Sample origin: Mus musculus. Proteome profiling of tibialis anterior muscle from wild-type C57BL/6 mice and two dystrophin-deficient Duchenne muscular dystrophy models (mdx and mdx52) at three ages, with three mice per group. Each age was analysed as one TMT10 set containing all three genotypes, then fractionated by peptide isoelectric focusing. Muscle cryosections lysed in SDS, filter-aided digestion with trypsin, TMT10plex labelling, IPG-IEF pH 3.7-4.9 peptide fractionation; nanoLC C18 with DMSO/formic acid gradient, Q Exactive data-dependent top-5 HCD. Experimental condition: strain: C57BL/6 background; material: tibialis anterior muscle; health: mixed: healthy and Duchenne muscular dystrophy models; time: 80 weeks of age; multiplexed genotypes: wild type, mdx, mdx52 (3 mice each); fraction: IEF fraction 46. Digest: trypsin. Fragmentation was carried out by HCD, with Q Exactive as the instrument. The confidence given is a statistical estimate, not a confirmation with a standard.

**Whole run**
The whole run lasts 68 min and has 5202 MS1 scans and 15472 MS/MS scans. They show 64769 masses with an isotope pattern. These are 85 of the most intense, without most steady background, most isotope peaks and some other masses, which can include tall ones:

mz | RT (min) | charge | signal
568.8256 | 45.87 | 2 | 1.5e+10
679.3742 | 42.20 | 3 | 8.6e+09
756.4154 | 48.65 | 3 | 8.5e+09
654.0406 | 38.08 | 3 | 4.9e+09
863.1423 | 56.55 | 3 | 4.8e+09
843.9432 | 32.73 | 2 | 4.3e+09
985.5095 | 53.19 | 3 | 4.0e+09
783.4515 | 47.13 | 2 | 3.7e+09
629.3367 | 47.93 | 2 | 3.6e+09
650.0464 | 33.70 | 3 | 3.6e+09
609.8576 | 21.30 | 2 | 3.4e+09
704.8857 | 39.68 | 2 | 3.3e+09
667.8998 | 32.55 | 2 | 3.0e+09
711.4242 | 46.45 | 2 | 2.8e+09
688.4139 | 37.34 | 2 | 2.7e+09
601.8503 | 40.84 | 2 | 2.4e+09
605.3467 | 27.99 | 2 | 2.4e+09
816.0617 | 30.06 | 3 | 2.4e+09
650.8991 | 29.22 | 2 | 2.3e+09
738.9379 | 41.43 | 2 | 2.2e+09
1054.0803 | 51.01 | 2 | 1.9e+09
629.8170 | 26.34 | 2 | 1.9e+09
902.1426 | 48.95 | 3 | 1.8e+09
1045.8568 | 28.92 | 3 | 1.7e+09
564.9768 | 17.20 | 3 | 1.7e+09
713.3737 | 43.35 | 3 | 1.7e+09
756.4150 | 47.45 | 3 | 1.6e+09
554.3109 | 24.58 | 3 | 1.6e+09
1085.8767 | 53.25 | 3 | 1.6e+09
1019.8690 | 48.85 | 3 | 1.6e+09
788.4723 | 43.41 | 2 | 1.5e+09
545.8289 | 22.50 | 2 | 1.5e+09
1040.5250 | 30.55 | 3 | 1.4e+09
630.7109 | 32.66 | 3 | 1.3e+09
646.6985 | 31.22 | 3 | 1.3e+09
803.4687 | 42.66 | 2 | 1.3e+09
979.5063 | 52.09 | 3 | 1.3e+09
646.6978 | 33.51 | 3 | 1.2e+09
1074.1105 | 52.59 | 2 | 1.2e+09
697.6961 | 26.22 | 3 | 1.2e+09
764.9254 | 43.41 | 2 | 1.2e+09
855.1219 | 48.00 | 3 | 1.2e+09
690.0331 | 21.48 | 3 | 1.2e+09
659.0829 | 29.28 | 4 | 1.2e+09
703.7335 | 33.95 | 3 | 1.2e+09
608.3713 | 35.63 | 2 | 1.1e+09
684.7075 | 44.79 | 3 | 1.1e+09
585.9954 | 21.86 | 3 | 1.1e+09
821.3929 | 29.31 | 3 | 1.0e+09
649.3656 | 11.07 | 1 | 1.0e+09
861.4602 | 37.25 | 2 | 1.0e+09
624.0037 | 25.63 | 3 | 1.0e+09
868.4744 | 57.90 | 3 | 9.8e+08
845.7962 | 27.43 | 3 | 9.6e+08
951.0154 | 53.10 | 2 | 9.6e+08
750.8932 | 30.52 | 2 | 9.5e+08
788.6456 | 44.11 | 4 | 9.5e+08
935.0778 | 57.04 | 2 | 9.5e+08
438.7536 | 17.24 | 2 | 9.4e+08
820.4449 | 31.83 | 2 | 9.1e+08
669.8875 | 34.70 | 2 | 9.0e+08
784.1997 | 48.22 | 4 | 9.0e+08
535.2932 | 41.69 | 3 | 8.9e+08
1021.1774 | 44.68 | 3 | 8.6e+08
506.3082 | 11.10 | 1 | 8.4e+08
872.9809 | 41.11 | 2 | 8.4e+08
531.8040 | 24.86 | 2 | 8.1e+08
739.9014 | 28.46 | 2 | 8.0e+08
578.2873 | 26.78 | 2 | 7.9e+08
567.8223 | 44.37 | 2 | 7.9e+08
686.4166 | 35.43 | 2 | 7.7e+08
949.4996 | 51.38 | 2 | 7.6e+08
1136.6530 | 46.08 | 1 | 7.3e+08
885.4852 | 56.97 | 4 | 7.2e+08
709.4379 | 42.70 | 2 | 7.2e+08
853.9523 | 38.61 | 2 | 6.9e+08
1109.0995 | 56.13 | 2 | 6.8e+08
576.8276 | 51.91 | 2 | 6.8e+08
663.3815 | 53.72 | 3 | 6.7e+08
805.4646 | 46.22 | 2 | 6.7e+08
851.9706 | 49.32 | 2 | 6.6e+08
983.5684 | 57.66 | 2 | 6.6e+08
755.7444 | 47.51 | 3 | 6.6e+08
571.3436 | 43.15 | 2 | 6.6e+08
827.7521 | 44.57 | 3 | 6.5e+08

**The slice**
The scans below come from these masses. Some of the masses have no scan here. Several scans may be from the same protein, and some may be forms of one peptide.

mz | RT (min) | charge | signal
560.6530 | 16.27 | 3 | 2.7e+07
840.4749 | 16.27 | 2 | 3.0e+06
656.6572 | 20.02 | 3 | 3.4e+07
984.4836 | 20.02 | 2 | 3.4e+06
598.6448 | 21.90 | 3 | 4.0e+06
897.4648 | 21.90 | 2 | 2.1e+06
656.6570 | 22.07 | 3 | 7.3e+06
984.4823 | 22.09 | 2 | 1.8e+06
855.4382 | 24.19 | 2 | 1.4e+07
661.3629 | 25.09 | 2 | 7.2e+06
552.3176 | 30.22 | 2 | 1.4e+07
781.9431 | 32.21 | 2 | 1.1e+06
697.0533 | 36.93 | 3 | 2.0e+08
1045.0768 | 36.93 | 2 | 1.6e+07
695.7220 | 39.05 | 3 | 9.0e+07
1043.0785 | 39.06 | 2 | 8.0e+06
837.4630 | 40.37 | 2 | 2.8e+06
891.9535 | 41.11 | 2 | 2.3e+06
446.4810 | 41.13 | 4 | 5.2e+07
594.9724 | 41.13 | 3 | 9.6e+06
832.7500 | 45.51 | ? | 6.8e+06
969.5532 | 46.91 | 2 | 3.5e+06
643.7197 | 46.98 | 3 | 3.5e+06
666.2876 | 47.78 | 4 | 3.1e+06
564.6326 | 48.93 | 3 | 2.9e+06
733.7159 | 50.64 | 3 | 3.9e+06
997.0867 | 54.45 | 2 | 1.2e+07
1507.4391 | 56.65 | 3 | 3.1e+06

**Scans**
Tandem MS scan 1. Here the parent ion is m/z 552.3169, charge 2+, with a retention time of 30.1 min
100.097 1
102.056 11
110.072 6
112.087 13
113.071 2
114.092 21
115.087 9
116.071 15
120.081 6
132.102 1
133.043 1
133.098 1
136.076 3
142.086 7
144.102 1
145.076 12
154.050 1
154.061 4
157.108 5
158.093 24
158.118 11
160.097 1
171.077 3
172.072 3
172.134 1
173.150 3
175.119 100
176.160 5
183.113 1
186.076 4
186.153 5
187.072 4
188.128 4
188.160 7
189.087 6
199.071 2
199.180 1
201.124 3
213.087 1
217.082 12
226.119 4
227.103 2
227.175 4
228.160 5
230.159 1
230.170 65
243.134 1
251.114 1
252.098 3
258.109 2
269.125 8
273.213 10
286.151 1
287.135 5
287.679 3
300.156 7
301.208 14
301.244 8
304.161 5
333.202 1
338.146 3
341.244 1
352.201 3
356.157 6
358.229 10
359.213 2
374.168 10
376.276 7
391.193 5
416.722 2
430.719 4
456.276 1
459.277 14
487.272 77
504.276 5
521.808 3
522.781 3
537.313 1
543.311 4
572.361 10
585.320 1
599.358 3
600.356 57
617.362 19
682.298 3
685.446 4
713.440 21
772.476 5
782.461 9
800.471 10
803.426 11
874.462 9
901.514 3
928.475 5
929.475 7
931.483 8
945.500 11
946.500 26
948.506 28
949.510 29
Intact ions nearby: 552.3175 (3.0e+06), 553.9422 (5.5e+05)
First choice: (tmt)-AGEILSER (prob. 99%)
Protein: Nebulin (Neb, A0A571BF58)
Peak assignments:
175.119 → y1
304.161 → y2
391.193 → y3
504.276 → y4
617.362 → y5
803.426 → y7
301.208 → b1
358.229 → b2
487.272 → b3
600.356 → b4
713.440 → b5
800.471 → b6
157.108 → y1-H2O
158.093 → y1-NH3
286.151 → y2-H2O
287.135 → y2-NH3
374.168 → y3-NH3
782.461 → b6-H2O
273.213 → a1
459.277 → a3
572.361 → a4
685.446 → a5
772.476 → a6
543.311 → precursor-H2O^2+
183.113 → internal-LS-H2O
187.072 → internal-GE
189.087 → internal-SE-CO
199.071 → internal-SE-H2O
199.180 → internal-IL-CO
201.124 → internal-LS
217.082 → internal-SE
227.175 → internal-IL
243.134 → internal-EI
300.156 → internal-GEI
102.056 → imm(E)
112.087 → imm(R-NH3)
230.170 → cleaved tag

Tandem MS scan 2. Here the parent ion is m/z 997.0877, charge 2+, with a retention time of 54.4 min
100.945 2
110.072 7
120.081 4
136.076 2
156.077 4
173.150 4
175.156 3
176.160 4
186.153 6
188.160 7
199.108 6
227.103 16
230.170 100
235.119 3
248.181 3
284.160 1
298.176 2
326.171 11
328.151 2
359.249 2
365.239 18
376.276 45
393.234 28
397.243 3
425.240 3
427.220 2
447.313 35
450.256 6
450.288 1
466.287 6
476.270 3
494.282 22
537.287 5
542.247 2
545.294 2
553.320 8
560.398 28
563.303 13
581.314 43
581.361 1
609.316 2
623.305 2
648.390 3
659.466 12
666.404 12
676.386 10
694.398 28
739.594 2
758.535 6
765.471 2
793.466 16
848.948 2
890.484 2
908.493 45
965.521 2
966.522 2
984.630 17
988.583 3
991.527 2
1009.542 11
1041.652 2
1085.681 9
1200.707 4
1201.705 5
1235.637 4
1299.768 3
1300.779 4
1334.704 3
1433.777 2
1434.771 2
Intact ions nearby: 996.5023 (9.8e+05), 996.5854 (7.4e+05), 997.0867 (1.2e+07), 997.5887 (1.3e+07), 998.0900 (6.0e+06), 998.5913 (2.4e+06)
First choice: (tmt)-YTSIVDTPEVVLAK(tmt) (prob. 99%)
Protein: Nebulin (Neb, A0A571BF58)
Peak assignments:
376.276 → y1
447.313 → y2
560.398 → y3
659.466 → y4
758.535 → y5
984.630 → y7
1085.681 → y8
1200.707 → y9
1299.768 → y10
393.234 → b1
494.282 → b2
581.314 → b3
694.398 → b4
793.466 → b5
908.493 → b6
1009.542 → b7
1235.637 → b9
1334.704 → b10
1433.777 → b11
359.249 → y1-NH3
476.270 → b2-H2O
563.303 → b3-H2O
676.386 → b4-H2O
890.484 → b6-H2O
991.527 → b7-H2O
365.239 → a1
466.287 → a2
553.320 → a3
666.404 → a4
765.471 → a5
199.108 → internal-TP
227.103 → internal-PE
326.171 → internal-PEV
328.151 → internal-TPE
425.240 → internal-PEVV
427.220 → internal-TPEV
136.076 → imm(Y)
230.170 → cleaved tag
1201.705 → y9 M+1
1300.779 → y10 M+1
1434.771 → b11 M+1

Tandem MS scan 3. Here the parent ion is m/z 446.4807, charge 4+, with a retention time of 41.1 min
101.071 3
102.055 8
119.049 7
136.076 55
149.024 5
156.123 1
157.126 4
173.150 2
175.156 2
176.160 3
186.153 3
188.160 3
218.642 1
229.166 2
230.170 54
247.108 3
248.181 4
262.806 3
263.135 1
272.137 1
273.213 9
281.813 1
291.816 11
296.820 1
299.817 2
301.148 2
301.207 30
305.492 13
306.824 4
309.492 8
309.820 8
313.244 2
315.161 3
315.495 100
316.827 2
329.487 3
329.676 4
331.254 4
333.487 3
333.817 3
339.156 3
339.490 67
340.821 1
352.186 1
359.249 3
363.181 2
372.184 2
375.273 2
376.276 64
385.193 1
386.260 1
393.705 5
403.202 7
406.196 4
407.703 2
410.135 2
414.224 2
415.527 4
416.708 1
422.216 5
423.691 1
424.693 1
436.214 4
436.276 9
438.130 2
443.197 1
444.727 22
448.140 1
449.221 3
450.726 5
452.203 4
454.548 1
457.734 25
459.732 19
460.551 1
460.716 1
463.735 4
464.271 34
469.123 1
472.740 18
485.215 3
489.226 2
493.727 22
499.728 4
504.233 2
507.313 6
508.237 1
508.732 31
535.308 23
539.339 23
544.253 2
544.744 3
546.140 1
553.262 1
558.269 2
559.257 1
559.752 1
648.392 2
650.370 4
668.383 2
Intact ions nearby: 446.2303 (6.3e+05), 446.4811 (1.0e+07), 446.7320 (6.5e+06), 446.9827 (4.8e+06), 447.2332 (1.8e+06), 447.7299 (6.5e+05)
First choice: (tmt)-AYALQSDVEYK(tmt) with a calcium ion in place of two protons (+37.947 Da) (unlocalised) (prob. 90%)
Protein: Nebulin (Neb, A0A571BF58)
Peak assignments:
376.276 → y1
539.339 → y2
403.202 → y4^2+
460.716 → y5^2+
504.233 → y6^2+
301.207 → b1
464.271 → b2
535.308 → b3
648.392 → b4
359.249 → y1-NH3
452.203 → y5-NH3^2+
559.257 → y7-H2O^2+
559.752 → y7-NH3^2+
273.213 → a1
436.276 → a2
507.313 → a3
469.123 → internal-SDVE(ca)
101.071 → imm(Q)
136.076 → imm(Y)
230.170 → cleaved tag

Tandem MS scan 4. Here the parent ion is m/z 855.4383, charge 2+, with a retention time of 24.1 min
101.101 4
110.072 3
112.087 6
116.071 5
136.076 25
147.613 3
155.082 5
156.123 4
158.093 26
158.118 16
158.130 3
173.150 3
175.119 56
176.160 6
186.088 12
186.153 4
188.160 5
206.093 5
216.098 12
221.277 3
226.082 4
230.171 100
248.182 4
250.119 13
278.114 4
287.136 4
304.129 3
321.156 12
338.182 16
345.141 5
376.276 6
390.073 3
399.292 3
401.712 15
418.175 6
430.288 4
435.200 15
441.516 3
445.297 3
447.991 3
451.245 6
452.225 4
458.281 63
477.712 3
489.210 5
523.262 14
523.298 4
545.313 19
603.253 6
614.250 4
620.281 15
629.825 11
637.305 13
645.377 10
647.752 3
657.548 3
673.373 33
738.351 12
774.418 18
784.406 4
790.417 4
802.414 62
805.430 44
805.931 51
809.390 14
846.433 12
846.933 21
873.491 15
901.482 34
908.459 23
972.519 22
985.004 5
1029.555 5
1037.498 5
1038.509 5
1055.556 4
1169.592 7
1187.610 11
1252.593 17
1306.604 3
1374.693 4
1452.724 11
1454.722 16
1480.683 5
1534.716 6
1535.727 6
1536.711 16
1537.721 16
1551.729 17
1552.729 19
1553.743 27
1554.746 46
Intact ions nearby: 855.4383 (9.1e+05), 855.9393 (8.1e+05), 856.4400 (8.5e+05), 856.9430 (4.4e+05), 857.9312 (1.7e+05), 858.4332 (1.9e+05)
First choice: (tmt)-K(succ)SQEVATNANYR (prob. 90%)
Protein: Nebulin (Neb, A0A571BF58)
Peak assignments:
175.119 → y1
338.182 → y2
452.225 → y3
523.262 → y4
637.305 → y5
738.351 → y6
809.390 → y7
908.459 → y8
1037.498 → y9
1252.593 → y11
458.281 → b1
545.313 → b2
673.373 → b3
802.414 → b4
901.482 → b5
972.519 → b6
1187.610 → b8
629.825 → b9^2+
158.093 → y1-NH3
321.156 → y2-NH3
435.200 → y3-NH3
620.281 → y5-NH3
784.406 → b4-H2O
1055.556 → b7-H2O
1169.592 → b8-H2O
430.288 → a1
645.377 → a3
774.418 → a4
873.491 → a5
846.433 → precursor-H2O^2+
186.088 → internal-NA
216.098 → internal-SQ
250.119 → internal-NY-CO
278.114 → internal-NY
287.136 → internal-ATN
345.141 → internal-SQE
112.087 → imm(R-NH3)
136.076 → imm(Y)
230.171 → cleaved tag
846.933 → precursor-H2O^2+ M+1
1038.509 → y9 M+1

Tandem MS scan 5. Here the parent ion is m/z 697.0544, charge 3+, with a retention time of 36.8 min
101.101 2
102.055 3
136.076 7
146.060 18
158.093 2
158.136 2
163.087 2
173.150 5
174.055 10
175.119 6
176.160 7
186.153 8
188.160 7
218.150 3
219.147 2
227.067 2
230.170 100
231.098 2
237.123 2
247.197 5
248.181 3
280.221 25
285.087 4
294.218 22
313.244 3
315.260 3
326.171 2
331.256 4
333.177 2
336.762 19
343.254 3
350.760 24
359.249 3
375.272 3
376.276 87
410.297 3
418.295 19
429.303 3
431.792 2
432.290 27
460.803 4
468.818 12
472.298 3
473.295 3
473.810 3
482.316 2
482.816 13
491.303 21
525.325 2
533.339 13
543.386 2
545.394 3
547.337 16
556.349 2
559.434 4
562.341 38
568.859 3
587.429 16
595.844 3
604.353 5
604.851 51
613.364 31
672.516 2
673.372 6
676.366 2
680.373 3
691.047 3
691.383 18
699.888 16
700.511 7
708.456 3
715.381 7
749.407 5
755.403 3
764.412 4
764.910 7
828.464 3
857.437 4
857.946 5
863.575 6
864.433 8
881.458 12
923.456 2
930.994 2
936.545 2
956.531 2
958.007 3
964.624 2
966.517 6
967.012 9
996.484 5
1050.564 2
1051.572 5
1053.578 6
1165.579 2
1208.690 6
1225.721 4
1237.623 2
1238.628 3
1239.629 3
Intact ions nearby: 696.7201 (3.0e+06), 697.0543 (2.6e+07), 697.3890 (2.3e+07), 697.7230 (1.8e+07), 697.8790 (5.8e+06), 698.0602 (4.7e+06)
First choice: (tmt)-K(tmt)LYTEDW(kyn)EADK(tmt) (prob. 90%)
Protein: Nebulin (Neb, A0A571BF58)
Peak assignments:
376.276 → y1
491.303 → y2
562.341 → y3
691.383 → y4
881.458 → y5
996.484 → y6
587.429 → b1
294.218 → b1^2+
700.511 → b2
350.760 → b2^2+
863.575 → b3
432.290 → b3^2+
964.624 → b4
482.816 → b4^2+
547.337 → b5^2+
1208.690 → b6
604.851 → b6^2+
699.888 → b7^2+
764.412 → b8^2+
857.437 → b10^2+
359.249 → y1-NH3
473.295 → y2-H2O
673.372 → y4-H2O
864.433 → y5-NH3
473.810 → b4-H2O^2+
595.844 → b6-H2O^2+
755.403 → b8-H2O^2+
559.434 → a1
672.516 → a2
691.047 → precursor-H2O^3+
231.098 → internal-TE
102.055 → imm(E)
136.076 → imm(Y)
230.170 → cleaved tag
857.946 → b10^2+ M+1

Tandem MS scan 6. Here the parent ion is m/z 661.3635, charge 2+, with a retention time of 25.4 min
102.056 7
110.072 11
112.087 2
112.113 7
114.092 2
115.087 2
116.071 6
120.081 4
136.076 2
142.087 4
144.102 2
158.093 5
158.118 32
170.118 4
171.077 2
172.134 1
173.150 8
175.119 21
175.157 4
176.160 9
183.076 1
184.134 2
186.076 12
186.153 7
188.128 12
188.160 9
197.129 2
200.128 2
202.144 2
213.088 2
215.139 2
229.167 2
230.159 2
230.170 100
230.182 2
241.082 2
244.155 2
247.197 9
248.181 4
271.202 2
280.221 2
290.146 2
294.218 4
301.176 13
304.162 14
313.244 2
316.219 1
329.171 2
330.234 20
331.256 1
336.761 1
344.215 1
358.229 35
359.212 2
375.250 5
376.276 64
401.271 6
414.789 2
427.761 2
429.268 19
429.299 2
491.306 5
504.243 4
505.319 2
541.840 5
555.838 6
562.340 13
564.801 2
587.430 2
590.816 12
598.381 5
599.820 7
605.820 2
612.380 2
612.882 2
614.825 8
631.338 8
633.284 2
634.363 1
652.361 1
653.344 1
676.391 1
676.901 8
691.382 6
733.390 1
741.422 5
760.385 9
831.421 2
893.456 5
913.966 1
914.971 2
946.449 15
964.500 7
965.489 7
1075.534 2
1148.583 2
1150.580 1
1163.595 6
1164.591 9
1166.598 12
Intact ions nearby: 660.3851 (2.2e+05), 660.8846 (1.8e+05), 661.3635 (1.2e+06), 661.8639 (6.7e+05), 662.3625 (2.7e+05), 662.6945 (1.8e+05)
First choice: (tmt)-QAW(ox)EADK(tmt) (prob. 90%)
Protein: Nebulin (Neb, A0A571BF58)
Peak assignments:
376.276 → y1
491.306 → y2
562.340 → y3
691.382 → y4
893.456 → y5
964.500 → y6
358.229 → b1
429.268 → b2
631.338 → b3
760.385 → b4
831.421 → b5
946.449 → b6
330.234 → a1
401.271 → a2
652.361 → precursor-H2O^2+
102.056 → imm(E)
230.170 → cleaved tag

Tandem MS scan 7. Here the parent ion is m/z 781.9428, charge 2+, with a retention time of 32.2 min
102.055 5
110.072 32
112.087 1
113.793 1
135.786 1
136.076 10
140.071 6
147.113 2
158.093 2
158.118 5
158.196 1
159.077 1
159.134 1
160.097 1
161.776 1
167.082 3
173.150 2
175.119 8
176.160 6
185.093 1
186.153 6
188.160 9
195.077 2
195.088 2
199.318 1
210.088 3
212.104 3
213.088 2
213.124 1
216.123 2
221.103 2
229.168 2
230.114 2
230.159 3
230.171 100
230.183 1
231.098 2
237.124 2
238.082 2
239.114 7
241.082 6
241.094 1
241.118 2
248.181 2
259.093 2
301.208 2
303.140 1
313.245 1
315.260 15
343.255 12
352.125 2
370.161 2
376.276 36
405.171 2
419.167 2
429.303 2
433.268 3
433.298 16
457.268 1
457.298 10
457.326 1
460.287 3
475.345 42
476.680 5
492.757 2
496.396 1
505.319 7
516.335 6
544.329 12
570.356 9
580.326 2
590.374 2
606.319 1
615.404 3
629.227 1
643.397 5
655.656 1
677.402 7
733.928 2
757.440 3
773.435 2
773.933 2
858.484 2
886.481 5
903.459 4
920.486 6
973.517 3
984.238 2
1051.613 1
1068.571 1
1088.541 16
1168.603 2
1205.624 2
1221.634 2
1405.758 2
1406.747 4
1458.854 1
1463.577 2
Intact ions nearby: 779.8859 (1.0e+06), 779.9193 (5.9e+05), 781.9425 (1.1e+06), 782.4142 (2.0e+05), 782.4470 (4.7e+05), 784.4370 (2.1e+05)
First choice: (tmt)-INSVNQ(deam)SDVK(tmt) (prob. 98%)
Protein: Nebulin (Neb, A0A571BF58)
Peak assignments:
376.276 → y1
475.345 → y2
590.374 → y3
677.402 → y4
920.486 → y6
343.255 → b1
457.298 → b2
544.329 → b3
643.397 → b4
757.440 → b5
886.481 → b6
973.517 → b7
1088.541 → b8
903.459 → y6-NH3
315.260 → a1
429.303 → a2
516.335 → a3
615.404 → a4
858.484 → a6
773.435 → precursor-NH3^2+
230.171 → cleaved tag
773.933 → precursor-NH3^2+ M+1

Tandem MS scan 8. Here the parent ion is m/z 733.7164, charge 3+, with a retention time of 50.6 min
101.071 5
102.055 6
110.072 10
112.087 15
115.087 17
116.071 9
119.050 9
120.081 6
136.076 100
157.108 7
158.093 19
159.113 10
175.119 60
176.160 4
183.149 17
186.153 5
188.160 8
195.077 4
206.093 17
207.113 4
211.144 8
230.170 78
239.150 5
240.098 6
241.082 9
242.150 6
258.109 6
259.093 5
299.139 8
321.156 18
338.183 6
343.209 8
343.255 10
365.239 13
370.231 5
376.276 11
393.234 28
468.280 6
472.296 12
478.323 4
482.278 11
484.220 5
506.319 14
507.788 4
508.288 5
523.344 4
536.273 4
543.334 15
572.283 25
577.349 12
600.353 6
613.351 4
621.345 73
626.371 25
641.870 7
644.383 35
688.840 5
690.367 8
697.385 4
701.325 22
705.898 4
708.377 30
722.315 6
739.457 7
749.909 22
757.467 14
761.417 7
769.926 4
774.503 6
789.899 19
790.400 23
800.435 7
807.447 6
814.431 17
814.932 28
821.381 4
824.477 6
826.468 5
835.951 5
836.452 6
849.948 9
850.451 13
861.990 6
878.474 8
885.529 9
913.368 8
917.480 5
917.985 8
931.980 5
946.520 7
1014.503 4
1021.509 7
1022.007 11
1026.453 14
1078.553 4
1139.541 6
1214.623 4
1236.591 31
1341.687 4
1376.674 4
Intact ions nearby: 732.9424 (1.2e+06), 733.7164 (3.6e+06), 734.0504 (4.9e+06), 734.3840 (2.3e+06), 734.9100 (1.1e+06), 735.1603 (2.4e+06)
First choice: (tmt)-YLDSVRPLLD(-h2o)DEAYYR (prob. 45%); else (tmt)-YLDSVRPLLDD(-h2o)EAYYR (prob. 45%)
The site of the modification is ambiguous.
Protein: Carnitine O-palmitoyltransferase 1, muscle isoform (Cpt1b, Q924X2)
Peak assignments (first sequence):
175.119 → y1
338.183 → y2
572.283 → y4
701.325 → y5
913.368 → y7
1026.453 → y8
1139.541 → y9
1236.591 → y10
789.899 → y13^2+
393.234 → b1
506.319 → b2
621.345 → b3
708.377 → b4
807.447 → b5
482.278 → b6^2+
749.909 → b11^2+
814.431 → b12^2+
849.948 → b13^2+
157.108 → y1-H2O
158.093 → y1-NH3
321.156 → y2-NH3
484.220 → y3-NH3
690.367 → b4-H2O
946.520 → b6-NH3
365.239 → a1
478.323 → a2
183.149 → internal-PL-CO
211.144 → internal-PL
343.209 → internal-SVR
536.273 → internal-PLLD(-h2o)D
102.055 → imm(E)
112.087 → imm(R-NH3)
136.076 → imm(Y)
230.170 → cleaved tag
790.400 → y13^2+ M+1
814.932 → b12^2+ M+1
850.451 → b13^2+ M+1

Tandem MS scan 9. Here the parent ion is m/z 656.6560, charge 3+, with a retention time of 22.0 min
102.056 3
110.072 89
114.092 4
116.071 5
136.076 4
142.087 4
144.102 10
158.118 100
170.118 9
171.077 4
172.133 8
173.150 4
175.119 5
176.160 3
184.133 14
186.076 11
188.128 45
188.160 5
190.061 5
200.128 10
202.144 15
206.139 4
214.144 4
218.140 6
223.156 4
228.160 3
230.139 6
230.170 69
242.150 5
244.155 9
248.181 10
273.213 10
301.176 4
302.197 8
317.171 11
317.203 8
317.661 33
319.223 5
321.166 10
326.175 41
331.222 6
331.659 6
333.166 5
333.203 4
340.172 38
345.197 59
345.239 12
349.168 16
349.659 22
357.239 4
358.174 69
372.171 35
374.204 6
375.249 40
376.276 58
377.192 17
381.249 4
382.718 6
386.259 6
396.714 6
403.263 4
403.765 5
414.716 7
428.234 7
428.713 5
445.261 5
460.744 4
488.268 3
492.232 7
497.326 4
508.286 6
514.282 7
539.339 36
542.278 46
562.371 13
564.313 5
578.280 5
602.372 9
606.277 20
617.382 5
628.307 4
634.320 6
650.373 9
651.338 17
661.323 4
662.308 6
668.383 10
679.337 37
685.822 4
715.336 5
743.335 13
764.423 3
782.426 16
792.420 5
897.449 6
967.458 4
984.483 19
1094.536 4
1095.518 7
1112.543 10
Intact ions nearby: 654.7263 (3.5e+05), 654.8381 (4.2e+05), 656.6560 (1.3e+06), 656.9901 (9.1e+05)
First choice: (tmt)-N(deam)M(ox)NHIQSDNEYK(tmt) (prob. 99%)
Protein: Nebulin (Neb, A0A571BF58)
Peak assignments:
376.276 → y1
539.339 → y2
668.383 → y3
782.426 → y4
897.449 → y5
1112.543 → y7
345.197 → b1
492.232 → b2
606.277 → b3
743.335 → b4
372.171 → b4^2+
428.713 → b5^2+
984.483 → b6
650.373 → y3-H2O
1094.536 → y7-H2O
1095.518 → y7-NH3
428.234 → b2-CH4SO
542.278 → b3-CH4SO
679.337 → b4-CH4SO
792.420 → b5-CH4SO
967.458 → b6-NH3
317.203 → a1
578.280 → a3
715.336 → a4
102.056 → imm(E)
110.072 → imm(H)
136.076 → imm(Y)
230.170 → cleaved tag

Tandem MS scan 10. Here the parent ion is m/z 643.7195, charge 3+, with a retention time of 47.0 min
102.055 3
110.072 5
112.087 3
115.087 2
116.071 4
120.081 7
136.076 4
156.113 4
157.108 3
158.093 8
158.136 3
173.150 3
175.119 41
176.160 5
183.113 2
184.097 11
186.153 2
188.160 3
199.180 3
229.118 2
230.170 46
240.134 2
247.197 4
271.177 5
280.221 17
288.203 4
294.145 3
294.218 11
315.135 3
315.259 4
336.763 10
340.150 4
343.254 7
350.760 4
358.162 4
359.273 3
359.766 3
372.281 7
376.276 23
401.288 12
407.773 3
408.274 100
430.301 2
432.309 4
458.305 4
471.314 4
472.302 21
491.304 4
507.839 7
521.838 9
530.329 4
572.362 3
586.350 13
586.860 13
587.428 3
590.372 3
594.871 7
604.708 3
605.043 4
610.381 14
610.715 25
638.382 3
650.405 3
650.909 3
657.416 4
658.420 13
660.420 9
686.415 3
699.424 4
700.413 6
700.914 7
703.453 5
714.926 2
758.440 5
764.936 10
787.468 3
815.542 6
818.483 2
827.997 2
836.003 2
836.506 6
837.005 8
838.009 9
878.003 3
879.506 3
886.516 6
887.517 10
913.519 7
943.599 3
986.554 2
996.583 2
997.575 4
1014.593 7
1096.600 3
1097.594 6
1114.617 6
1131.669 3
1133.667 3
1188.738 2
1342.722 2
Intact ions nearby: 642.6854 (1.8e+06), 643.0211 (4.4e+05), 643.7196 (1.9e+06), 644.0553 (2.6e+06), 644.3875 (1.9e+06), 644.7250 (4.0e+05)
First choice: (tmt)-K(tmt)LDQVEK(succ)ELLR (prob. 90%)
Protein: ATP synthase peripheral stalk subunit OSCP, mitochondrial (Atp5po, Q9DB20)
Peak assignments:
175.119 → y1
288.203 → y2
401.288 → y3
530.329 → y4
758.440 → y5
986.554 → y7
1114.617 → y8
1342.722 → y10
587.428 → b1
294.218 → b1^2+
350.760 → b2^2+
815.542 → b3
408.274 → b3^2+
943.599 → b4
472.302 → b4^2+
521.838 → b5^2+
700.413 → b7^2+
764.936 → b8^2+
157.108 → y1-H2O
158.093 → y1-NH3
271.177 → y2-NH3
1096.600 → y8-H2O
1097.594 → y8-NH3
102.055 → imm(E)
112.087 → imm(R-NH3)
230.170 → cleaved tag
700.914 → b7^2+ M+1

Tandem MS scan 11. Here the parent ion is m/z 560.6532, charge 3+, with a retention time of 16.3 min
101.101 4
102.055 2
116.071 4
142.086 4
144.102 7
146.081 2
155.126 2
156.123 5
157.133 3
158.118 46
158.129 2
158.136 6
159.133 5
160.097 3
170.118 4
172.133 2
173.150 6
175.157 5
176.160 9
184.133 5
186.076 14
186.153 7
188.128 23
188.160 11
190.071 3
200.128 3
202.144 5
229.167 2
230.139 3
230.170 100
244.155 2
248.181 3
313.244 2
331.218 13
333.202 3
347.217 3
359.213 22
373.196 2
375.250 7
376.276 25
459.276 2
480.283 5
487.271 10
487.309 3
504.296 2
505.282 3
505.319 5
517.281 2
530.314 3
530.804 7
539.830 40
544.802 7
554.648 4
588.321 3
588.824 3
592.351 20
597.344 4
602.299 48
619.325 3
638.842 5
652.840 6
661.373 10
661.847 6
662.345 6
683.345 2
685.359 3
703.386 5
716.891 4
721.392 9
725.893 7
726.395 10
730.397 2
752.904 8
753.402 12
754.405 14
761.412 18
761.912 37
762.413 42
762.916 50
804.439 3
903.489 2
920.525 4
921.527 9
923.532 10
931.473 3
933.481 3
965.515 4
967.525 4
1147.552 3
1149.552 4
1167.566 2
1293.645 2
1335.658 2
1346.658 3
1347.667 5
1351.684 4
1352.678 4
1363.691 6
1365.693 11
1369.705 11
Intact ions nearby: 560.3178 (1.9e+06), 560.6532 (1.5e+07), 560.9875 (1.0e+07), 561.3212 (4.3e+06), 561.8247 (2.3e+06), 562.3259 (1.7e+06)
First choice: (tmt)-EQDK(tmt)ESEK(tmt) (prob. 99%)
Protein: Vesicle transport protein SEC20 (Bnip1, Q6QD59)
Peak assignments:
376.276 → y1
505.319 → y2
592.351 → y3
721.392 → y4
539.830 → y5^2+
597.344 → y6^2+
661.373 → y7^2+
359.213 → b1
487.271 → b2
602.299 → b3
480.283 → b4^2+
544.802 → b5^2+
588.321 → b6^2+
652.840 → b7^2+
487.309 → y2-H2O
244.155 → y2-H2O^2+
703.386 → y4-H2O
588.824 → y6-NH3^2+
331.218 → a1
459.276 → a2
554.648 → precursor-H2O^3+
730.397 → internal-QDK(tmt)E
102.055 → imm(E)
230.170 → cleaved tag

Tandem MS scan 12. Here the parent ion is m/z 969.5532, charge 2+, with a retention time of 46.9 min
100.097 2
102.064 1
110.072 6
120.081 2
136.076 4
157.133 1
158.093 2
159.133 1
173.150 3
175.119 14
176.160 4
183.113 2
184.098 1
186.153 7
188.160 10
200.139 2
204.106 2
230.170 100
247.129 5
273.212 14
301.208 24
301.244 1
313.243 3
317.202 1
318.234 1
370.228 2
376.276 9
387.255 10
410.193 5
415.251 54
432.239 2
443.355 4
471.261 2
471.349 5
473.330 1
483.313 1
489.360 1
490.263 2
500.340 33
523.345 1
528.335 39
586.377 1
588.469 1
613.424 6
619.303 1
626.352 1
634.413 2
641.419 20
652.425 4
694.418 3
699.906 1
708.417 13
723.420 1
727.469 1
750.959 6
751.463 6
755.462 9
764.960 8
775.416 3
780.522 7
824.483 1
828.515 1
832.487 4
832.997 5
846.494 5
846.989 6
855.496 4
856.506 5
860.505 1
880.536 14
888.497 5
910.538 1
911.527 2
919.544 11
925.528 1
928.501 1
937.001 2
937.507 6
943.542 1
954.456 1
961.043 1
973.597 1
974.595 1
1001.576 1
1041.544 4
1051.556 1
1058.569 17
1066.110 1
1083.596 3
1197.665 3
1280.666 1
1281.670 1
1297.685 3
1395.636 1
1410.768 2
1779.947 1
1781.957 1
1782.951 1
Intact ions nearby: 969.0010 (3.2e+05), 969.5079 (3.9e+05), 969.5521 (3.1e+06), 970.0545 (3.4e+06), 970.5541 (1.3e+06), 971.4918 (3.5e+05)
First choice: (tmt)-ANLINTSDK(succ)LYK(tmt) (prob. 90%)
Protein: Nebulin (Neb, A0A571BF58)
Peak assignments:
376.276 → y1
652.425 → y3
880.536 → y4
1297.685 → y8
1410.768 → y9
301.208 → b1
415.251 → b2
528.335 → b3
641.419 → b4
755.462 → b5
856.506 → b6
943.542 → b7
1058.569 → b8
634.413 → y3-H2O
1280.666 → y8-NH3
925.528 → b7-H2O
1041.544 → b8-NH3
273.212 → a1
387.255 → a2
500.340 → a3
613.424 → a4
727.469 → a5
828.515 → a6
961.043 → precursor-NH3^2+
136.076 → imm(Y)
230.170 → cleaved tag
1281.670 → y8-NH3 M+1

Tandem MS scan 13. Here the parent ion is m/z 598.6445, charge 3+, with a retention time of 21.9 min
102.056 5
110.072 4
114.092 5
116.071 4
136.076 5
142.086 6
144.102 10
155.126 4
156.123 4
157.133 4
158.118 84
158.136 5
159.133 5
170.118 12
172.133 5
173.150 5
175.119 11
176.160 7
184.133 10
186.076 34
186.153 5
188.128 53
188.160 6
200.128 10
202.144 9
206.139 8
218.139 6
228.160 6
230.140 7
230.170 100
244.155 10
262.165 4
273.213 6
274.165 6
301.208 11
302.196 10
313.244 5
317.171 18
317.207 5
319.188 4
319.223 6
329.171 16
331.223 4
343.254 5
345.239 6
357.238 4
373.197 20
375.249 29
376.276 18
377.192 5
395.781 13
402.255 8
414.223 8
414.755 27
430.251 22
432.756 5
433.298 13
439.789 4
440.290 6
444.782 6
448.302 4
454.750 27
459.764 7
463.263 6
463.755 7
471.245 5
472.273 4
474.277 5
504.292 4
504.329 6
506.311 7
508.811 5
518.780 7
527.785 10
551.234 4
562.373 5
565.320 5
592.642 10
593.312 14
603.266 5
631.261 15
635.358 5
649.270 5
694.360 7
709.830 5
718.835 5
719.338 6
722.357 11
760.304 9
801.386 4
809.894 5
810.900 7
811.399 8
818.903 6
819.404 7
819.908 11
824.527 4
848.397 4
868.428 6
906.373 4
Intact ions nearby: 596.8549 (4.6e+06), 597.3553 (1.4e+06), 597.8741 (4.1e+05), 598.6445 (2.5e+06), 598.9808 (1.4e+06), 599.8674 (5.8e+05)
First choice: (tmt)-AEYEEDK(tmt)GK(tmt) and a calcium ion in place of two protons (+37.947 Da), position not fixed by the fragments (prob. 90%)
Protein: Nebulin (Neb, A0A571BF58)
Peak assignments:
376.276 → y1
433.298 → y2
395.781 → y3^2+
472.273 → y4^2+
301.208 → b1
430.251 → b2
593.312 → b3
722.357 → b4
709.830 → b8^2+
463.263 → y4-H2O^2+
463.755 → y4-NH3^2+
527.785 → y5-H2O^2+
273.213 → a1
402.255 → a2
565.320 → a3
694.360 → a4
592.642 → precursor-H2O^3+
102.056 → imm(E)
136.076 → imm(Y)
230.170 → cleaved tag

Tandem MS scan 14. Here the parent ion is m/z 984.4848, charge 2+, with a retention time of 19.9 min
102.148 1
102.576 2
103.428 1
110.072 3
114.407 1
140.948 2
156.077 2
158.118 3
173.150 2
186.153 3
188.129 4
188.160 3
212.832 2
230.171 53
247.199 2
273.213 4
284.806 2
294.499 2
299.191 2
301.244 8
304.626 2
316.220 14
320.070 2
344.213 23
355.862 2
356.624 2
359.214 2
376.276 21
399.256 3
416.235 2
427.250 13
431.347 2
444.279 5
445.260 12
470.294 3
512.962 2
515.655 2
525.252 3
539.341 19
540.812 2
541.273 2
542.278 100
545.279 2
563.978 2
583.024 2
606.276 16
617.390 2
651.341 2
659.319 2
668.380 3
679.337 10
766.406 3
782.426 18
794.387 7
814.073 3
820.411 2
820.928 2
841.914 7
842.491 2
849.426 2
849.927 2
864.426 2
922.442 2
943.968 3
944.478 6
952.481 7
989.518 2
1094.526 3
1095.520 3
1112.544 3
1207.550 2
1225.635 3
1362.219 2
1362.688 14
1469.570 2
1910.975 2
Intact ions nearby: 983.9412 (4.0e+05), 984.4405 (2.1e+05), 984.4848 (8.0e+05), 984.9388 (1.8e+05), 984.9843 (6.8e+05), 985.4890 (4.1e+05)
The same neutral mass as scan 9, in a different charge state, but 2 min earlier. A modification may sit on another residue here, which would move the fragments between the two sites. Shared peaks include that scan's b3, y1, y2, y3, y4 and y7.
First choice: (tmt)-NM(ox)N(deam)HIQSDNEYK(tmt) (prob. 90%)
Protein: Nebulin (Neb, A0A571BF58)
Peak assignments:
376.276 → y1
539.341 → y2
668.380 → y3
782.426 → y4
1112.544 → y7
1225.635 → y8
1362.688 → y9
344.213 → b1
606.276 → b3
1094.526 → y7-H2O
1095.520 → y7-NH3
427.250 → b2-CH4SO
542.278 → b3-CH4SO
679.337 → b4-CH4SO
316.220 → a1
952.481 → precursor-CH4SO^2+
110.072 → imm(H)
230.171 → cleaved tag

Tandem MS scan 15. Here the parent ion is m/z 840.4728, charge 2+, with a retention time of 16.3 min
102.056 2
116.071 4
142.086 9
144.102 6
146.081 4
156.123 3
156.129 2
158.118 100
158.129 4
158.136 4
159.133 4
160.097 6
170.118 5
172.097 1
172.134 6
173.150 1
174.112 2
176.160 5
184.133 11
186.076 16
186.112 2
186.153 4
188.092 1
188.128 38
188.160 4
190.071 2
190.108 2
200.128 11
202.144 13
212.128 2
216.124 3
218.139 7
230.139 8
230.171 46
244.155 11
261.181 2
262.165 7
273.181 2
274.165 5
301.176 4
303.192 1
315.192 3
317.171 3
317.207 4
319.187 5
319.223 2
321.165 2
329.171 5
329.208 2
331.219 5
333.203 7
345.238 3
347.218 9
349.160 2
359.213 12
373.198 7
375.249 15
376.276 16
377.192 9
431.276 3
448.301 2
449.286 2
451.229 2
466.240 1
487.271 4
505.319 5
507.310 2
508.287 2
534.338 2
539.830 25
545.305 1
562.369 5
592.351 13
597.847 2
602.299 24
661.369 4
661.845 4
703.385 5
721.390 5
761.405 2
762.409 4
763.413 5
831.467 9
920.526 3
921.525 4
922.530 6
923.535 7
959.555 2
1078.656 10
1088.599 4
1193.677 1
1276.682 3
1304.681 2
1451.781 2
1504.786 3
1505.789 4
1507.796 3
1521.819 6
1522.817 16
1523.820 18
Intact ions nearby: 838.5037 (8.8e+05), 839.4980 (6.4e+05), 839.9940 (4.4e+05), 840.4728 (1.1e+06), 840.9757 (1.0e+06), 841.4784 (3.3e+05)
The same neutral mass as scan 11, in a different charge state and at about the same time. The peaks in common include that scan's b2, b3, y1, y2, y3, y4, y5^2+ and y7^2+.
First choice: (tmt)-EQDK(tmt)ESEK(tmt) (prob. 99%)
Protein: Vesicle transport protein SEC20 (Bnip1, Q6QD59)
Peak assignments:
376.276 → y1
505.319 → y2
592.351 → y3
721.390 → y4
1078.656 → y5
539.830 → y5^2+
1193.677 → y6
661.369 → y7^2+
359.213 → b1
487.271 → b2
602.299 → b3
959.555 → b4
1088.599 → b5
1304.681 → b7
703.385 → y4-H2O
331.219 → a1
1276.682 → a7
831.467 → precursor-H2O^2+
102.056 → imm(E)
230.171 → cleaved tag

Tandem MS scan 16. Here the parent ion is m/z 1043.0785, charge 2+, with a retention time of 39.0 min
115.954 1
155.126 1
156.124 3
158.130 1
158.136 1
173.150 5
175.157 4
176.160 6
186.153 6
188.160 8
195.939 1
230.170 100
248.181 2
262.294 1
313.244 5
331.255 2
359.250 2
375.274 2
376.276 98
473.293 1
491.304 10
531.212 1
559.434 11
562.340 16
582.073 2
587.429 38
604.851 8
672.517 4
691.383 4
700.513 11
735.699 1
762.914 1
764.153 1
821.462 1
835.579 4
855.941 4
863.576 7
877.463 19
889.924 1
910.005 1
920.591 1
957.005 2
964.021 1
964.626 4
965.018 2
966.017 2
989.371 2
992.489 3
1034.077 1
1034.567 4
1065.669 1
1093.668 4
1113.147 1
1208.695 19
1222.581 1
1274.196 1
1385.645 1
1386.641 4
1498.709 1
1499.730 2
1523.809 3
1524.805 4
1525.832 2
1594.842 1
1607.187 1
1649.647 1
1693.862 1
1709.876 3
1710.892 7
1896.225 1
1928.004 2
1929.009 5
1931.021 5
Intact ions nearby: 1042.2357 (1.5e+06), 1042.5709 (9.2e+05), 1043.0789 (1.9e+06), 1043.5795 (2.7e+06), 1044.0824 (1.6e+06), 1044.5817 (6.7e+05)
Against scan 5, this peptide measures about 4.00 Da lighter. Shared peaks include that scan's b3, b4, b6, b6^2+, y1, y2, y3 and y4. Shifted by that mass: that scan's y5 to 877.463, y6 to 992.489.
First choice: (tmt)-K(tmt)LYTEDWEADK(tmt) (prob. 99%)
Protein: Nebulin (Neb, A0A571BF58)
Peak assignments:
376.276 → y1
491.304 → y2
562.340 → y3
691.383 → y4
877.463 → y5
992.489 → y6
1222.581 → y8
1385.645 → y9
587.429 → b1
700.513 → b2
863.576 → b3
964.626 → b4
1093.668 → b5
1208.695 → b6
604.851 → b6^2+
1523.809 → b8
1594.842 → b9
1709.876 → b10
359.250 → y1-NH3
473.293 → y2-H2O
559.434 → a1
672.517 → a2
835.579 → a3
1065.669 → a5
1034.077 → precursor-H2O^2+
1034.567 → precursor-NH3^2+
230.170 → cleaved tag
1524.805 → b8 M+1
1710.892 → b10 M+1

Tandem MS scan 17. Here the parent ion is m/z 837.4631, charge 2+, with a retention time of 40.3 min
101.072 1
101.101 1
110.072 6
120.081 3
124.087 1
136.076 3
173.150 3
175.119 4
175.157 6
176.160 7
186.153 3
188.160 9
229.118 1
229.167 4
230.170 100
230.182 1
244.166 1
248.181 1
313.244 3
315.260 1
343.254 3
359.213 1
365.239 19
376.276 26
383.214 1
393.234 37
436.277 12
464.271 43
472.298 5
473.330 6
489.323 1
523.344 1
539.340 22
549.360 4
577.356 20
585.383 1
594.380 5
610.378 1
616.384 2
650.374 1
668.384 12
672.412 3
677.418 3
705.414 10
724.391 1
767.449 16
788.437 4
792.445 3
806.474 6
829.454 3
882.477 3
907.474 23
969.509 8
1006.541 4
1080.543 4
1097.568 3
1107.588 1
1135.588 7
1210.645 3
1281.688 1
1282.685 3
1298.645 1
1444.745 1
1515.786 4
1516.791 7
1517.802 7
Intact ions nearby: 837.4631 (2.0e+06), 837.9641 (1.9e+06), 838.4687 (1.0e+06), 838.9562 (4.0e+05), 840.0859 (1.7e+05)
First choice: (tmt)-YALQSDVEYK(tmt) (prob. 99%)
Protein: Nebulin (Neb, A0A571BF58)
Peak assignments:
376.276 → y1
539.340 → y2
668.384 → y3
767.449 → y4
882.477 → y5
969.509 → y6
1097.568 → y7
1210.645 → y8
1281.688 → y9
393.234 → b1
464.271 → b2
577.356 → b3
705.414 → b4
792.445 → b5
907.474 → b6
1006.541 → b7
1135.588 → b8
1298.645 → b9
650.374 → y3-H2O
1080.543 → y7-NH3
365.239 → a1
436.277 → a2
549.360 → a3
677.418 → a4
1107.588 → a8
229.118 → internal-VE
101.072 → imm(Q)
136.076 → imm(Y)
230.170 → cleaved tag

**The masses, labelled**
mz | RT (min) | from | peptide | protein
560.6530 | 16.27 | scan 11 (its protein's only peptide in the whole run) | (tmt)-EQDK(tmt)ESEK(tmt) | Bnip1 (rests on one peptide)
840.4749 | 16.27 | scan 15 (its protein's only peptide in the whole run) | (tmt)-EQDK(tmt)ESEK(tmt) | Bnip1 (rests on one peptide)
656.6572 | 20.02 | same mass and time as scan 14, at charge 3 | (tmt)-NM(ox)N(deam)HIQSDNEYK(tmt) | Neb
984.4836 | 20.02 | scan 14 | (tmt)-NM(ox)N(deam)HIQSDNEYK(tmt) | Neb
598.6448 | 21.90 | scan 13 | (tmt)-AEYEEDK(tmt)GK(tmt) + a calcium ion in place of two protons (+37.947 Da) (site open) | Neb
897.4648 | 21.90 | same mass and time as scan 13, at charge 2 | (tmt)-AEYEEDK(tmt)GK(tmt) with a calcium ion in place of two protons (+37.947 Da); the site is not settled | Neb
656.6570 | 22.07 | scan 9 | (tmt)-N(deam)M(ox)NHIQSDNEYK(tmt) | Neb
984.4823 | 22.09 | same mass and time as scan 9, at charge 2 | (tmt)-N(deam)M(ox)NHIQSDNEYK(tmt) | Neb
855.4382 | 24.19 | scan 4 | (tmt)-K(succ)SQEVATNANYR | Neb
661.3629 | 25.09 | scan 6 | (tmt)-QAW(ox)EADK(tmt) | Neb
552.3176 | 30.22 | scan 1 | (tmt)-AGEILSER | Neb
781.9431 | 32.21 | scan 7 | (tmt)-INSVNQ(deam)SDVK(tmt) | Neb
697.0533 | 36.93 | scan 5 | (tmt)-K(tmt)LYTEDW(kyn)EADK(tmt) | Neb
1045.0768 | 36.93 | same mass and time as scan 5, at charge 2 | (tmt)-K(tmt)LYTEDW(kyn)EADK(tmt) | Neb
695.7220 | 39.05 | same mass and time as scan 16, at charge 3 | (tmt)-K(tmt)LYTEDWEADK(tmt) | Neb
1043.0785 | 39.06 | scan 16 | (tmt)-K(tmt)LYTEDWEADK(tmt) | Neb
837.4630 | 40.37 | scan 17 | (tmt)-YALQSDVEYK(tmt) | Neb
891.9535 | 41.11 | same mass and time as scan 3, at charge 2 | (tmt)-AYALQSDVEYK(tmt), carrying a calcium ion in place of two protons (+37.947 Da) at an undetermined site | Neb
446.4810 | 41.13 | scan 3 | (tmt)-AYALQSDVEYK(tmt) with a calcium ion in place of two protons (+37.947 Da) (unlocalised) | Neb
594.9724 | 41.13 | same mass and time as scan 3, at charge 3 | (tmt)-AYALQSDVEYK(tmt) and a calcium ion in place of two protons (+37.947 Da), position not fixed by the fragments | Neb
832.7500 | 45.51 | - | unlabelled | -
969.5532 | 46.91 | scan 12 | (tmt)-ANLINTSDK(succ)LYK(tmt) | Neb
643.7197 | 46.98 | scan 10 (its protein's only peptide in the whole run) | (tmt)-K(tmt)LDQVEK(succ)ELLR | Atp5po (rests on one peptide)
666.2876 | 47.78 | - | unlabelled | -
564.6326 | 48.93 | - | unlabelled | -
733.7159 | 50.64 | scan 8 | (tmt)-YLDSVRPLLD(-h2o)DEAYYR (site uncertain) | Cpt1b
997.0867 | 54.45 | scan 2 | (tmt)-YTSIVDTPEVVLAK(tmt) | Neb
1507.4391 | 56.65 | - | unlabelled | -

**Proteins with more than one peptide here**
- Scans 1, 2, 3, 4, 5, 6, 7, 9, 12, 13, 14, 16 and 17: 11 peptides of Nebulin (Neb, A0A571BF58). These scans cover residues 200-210, 702-710, 934-944, 1702-1709, 1878-1889, 1990-1996, 2153-2164, 2500-2511, 4638-4651 and 5138-5147 of its 7523 residues.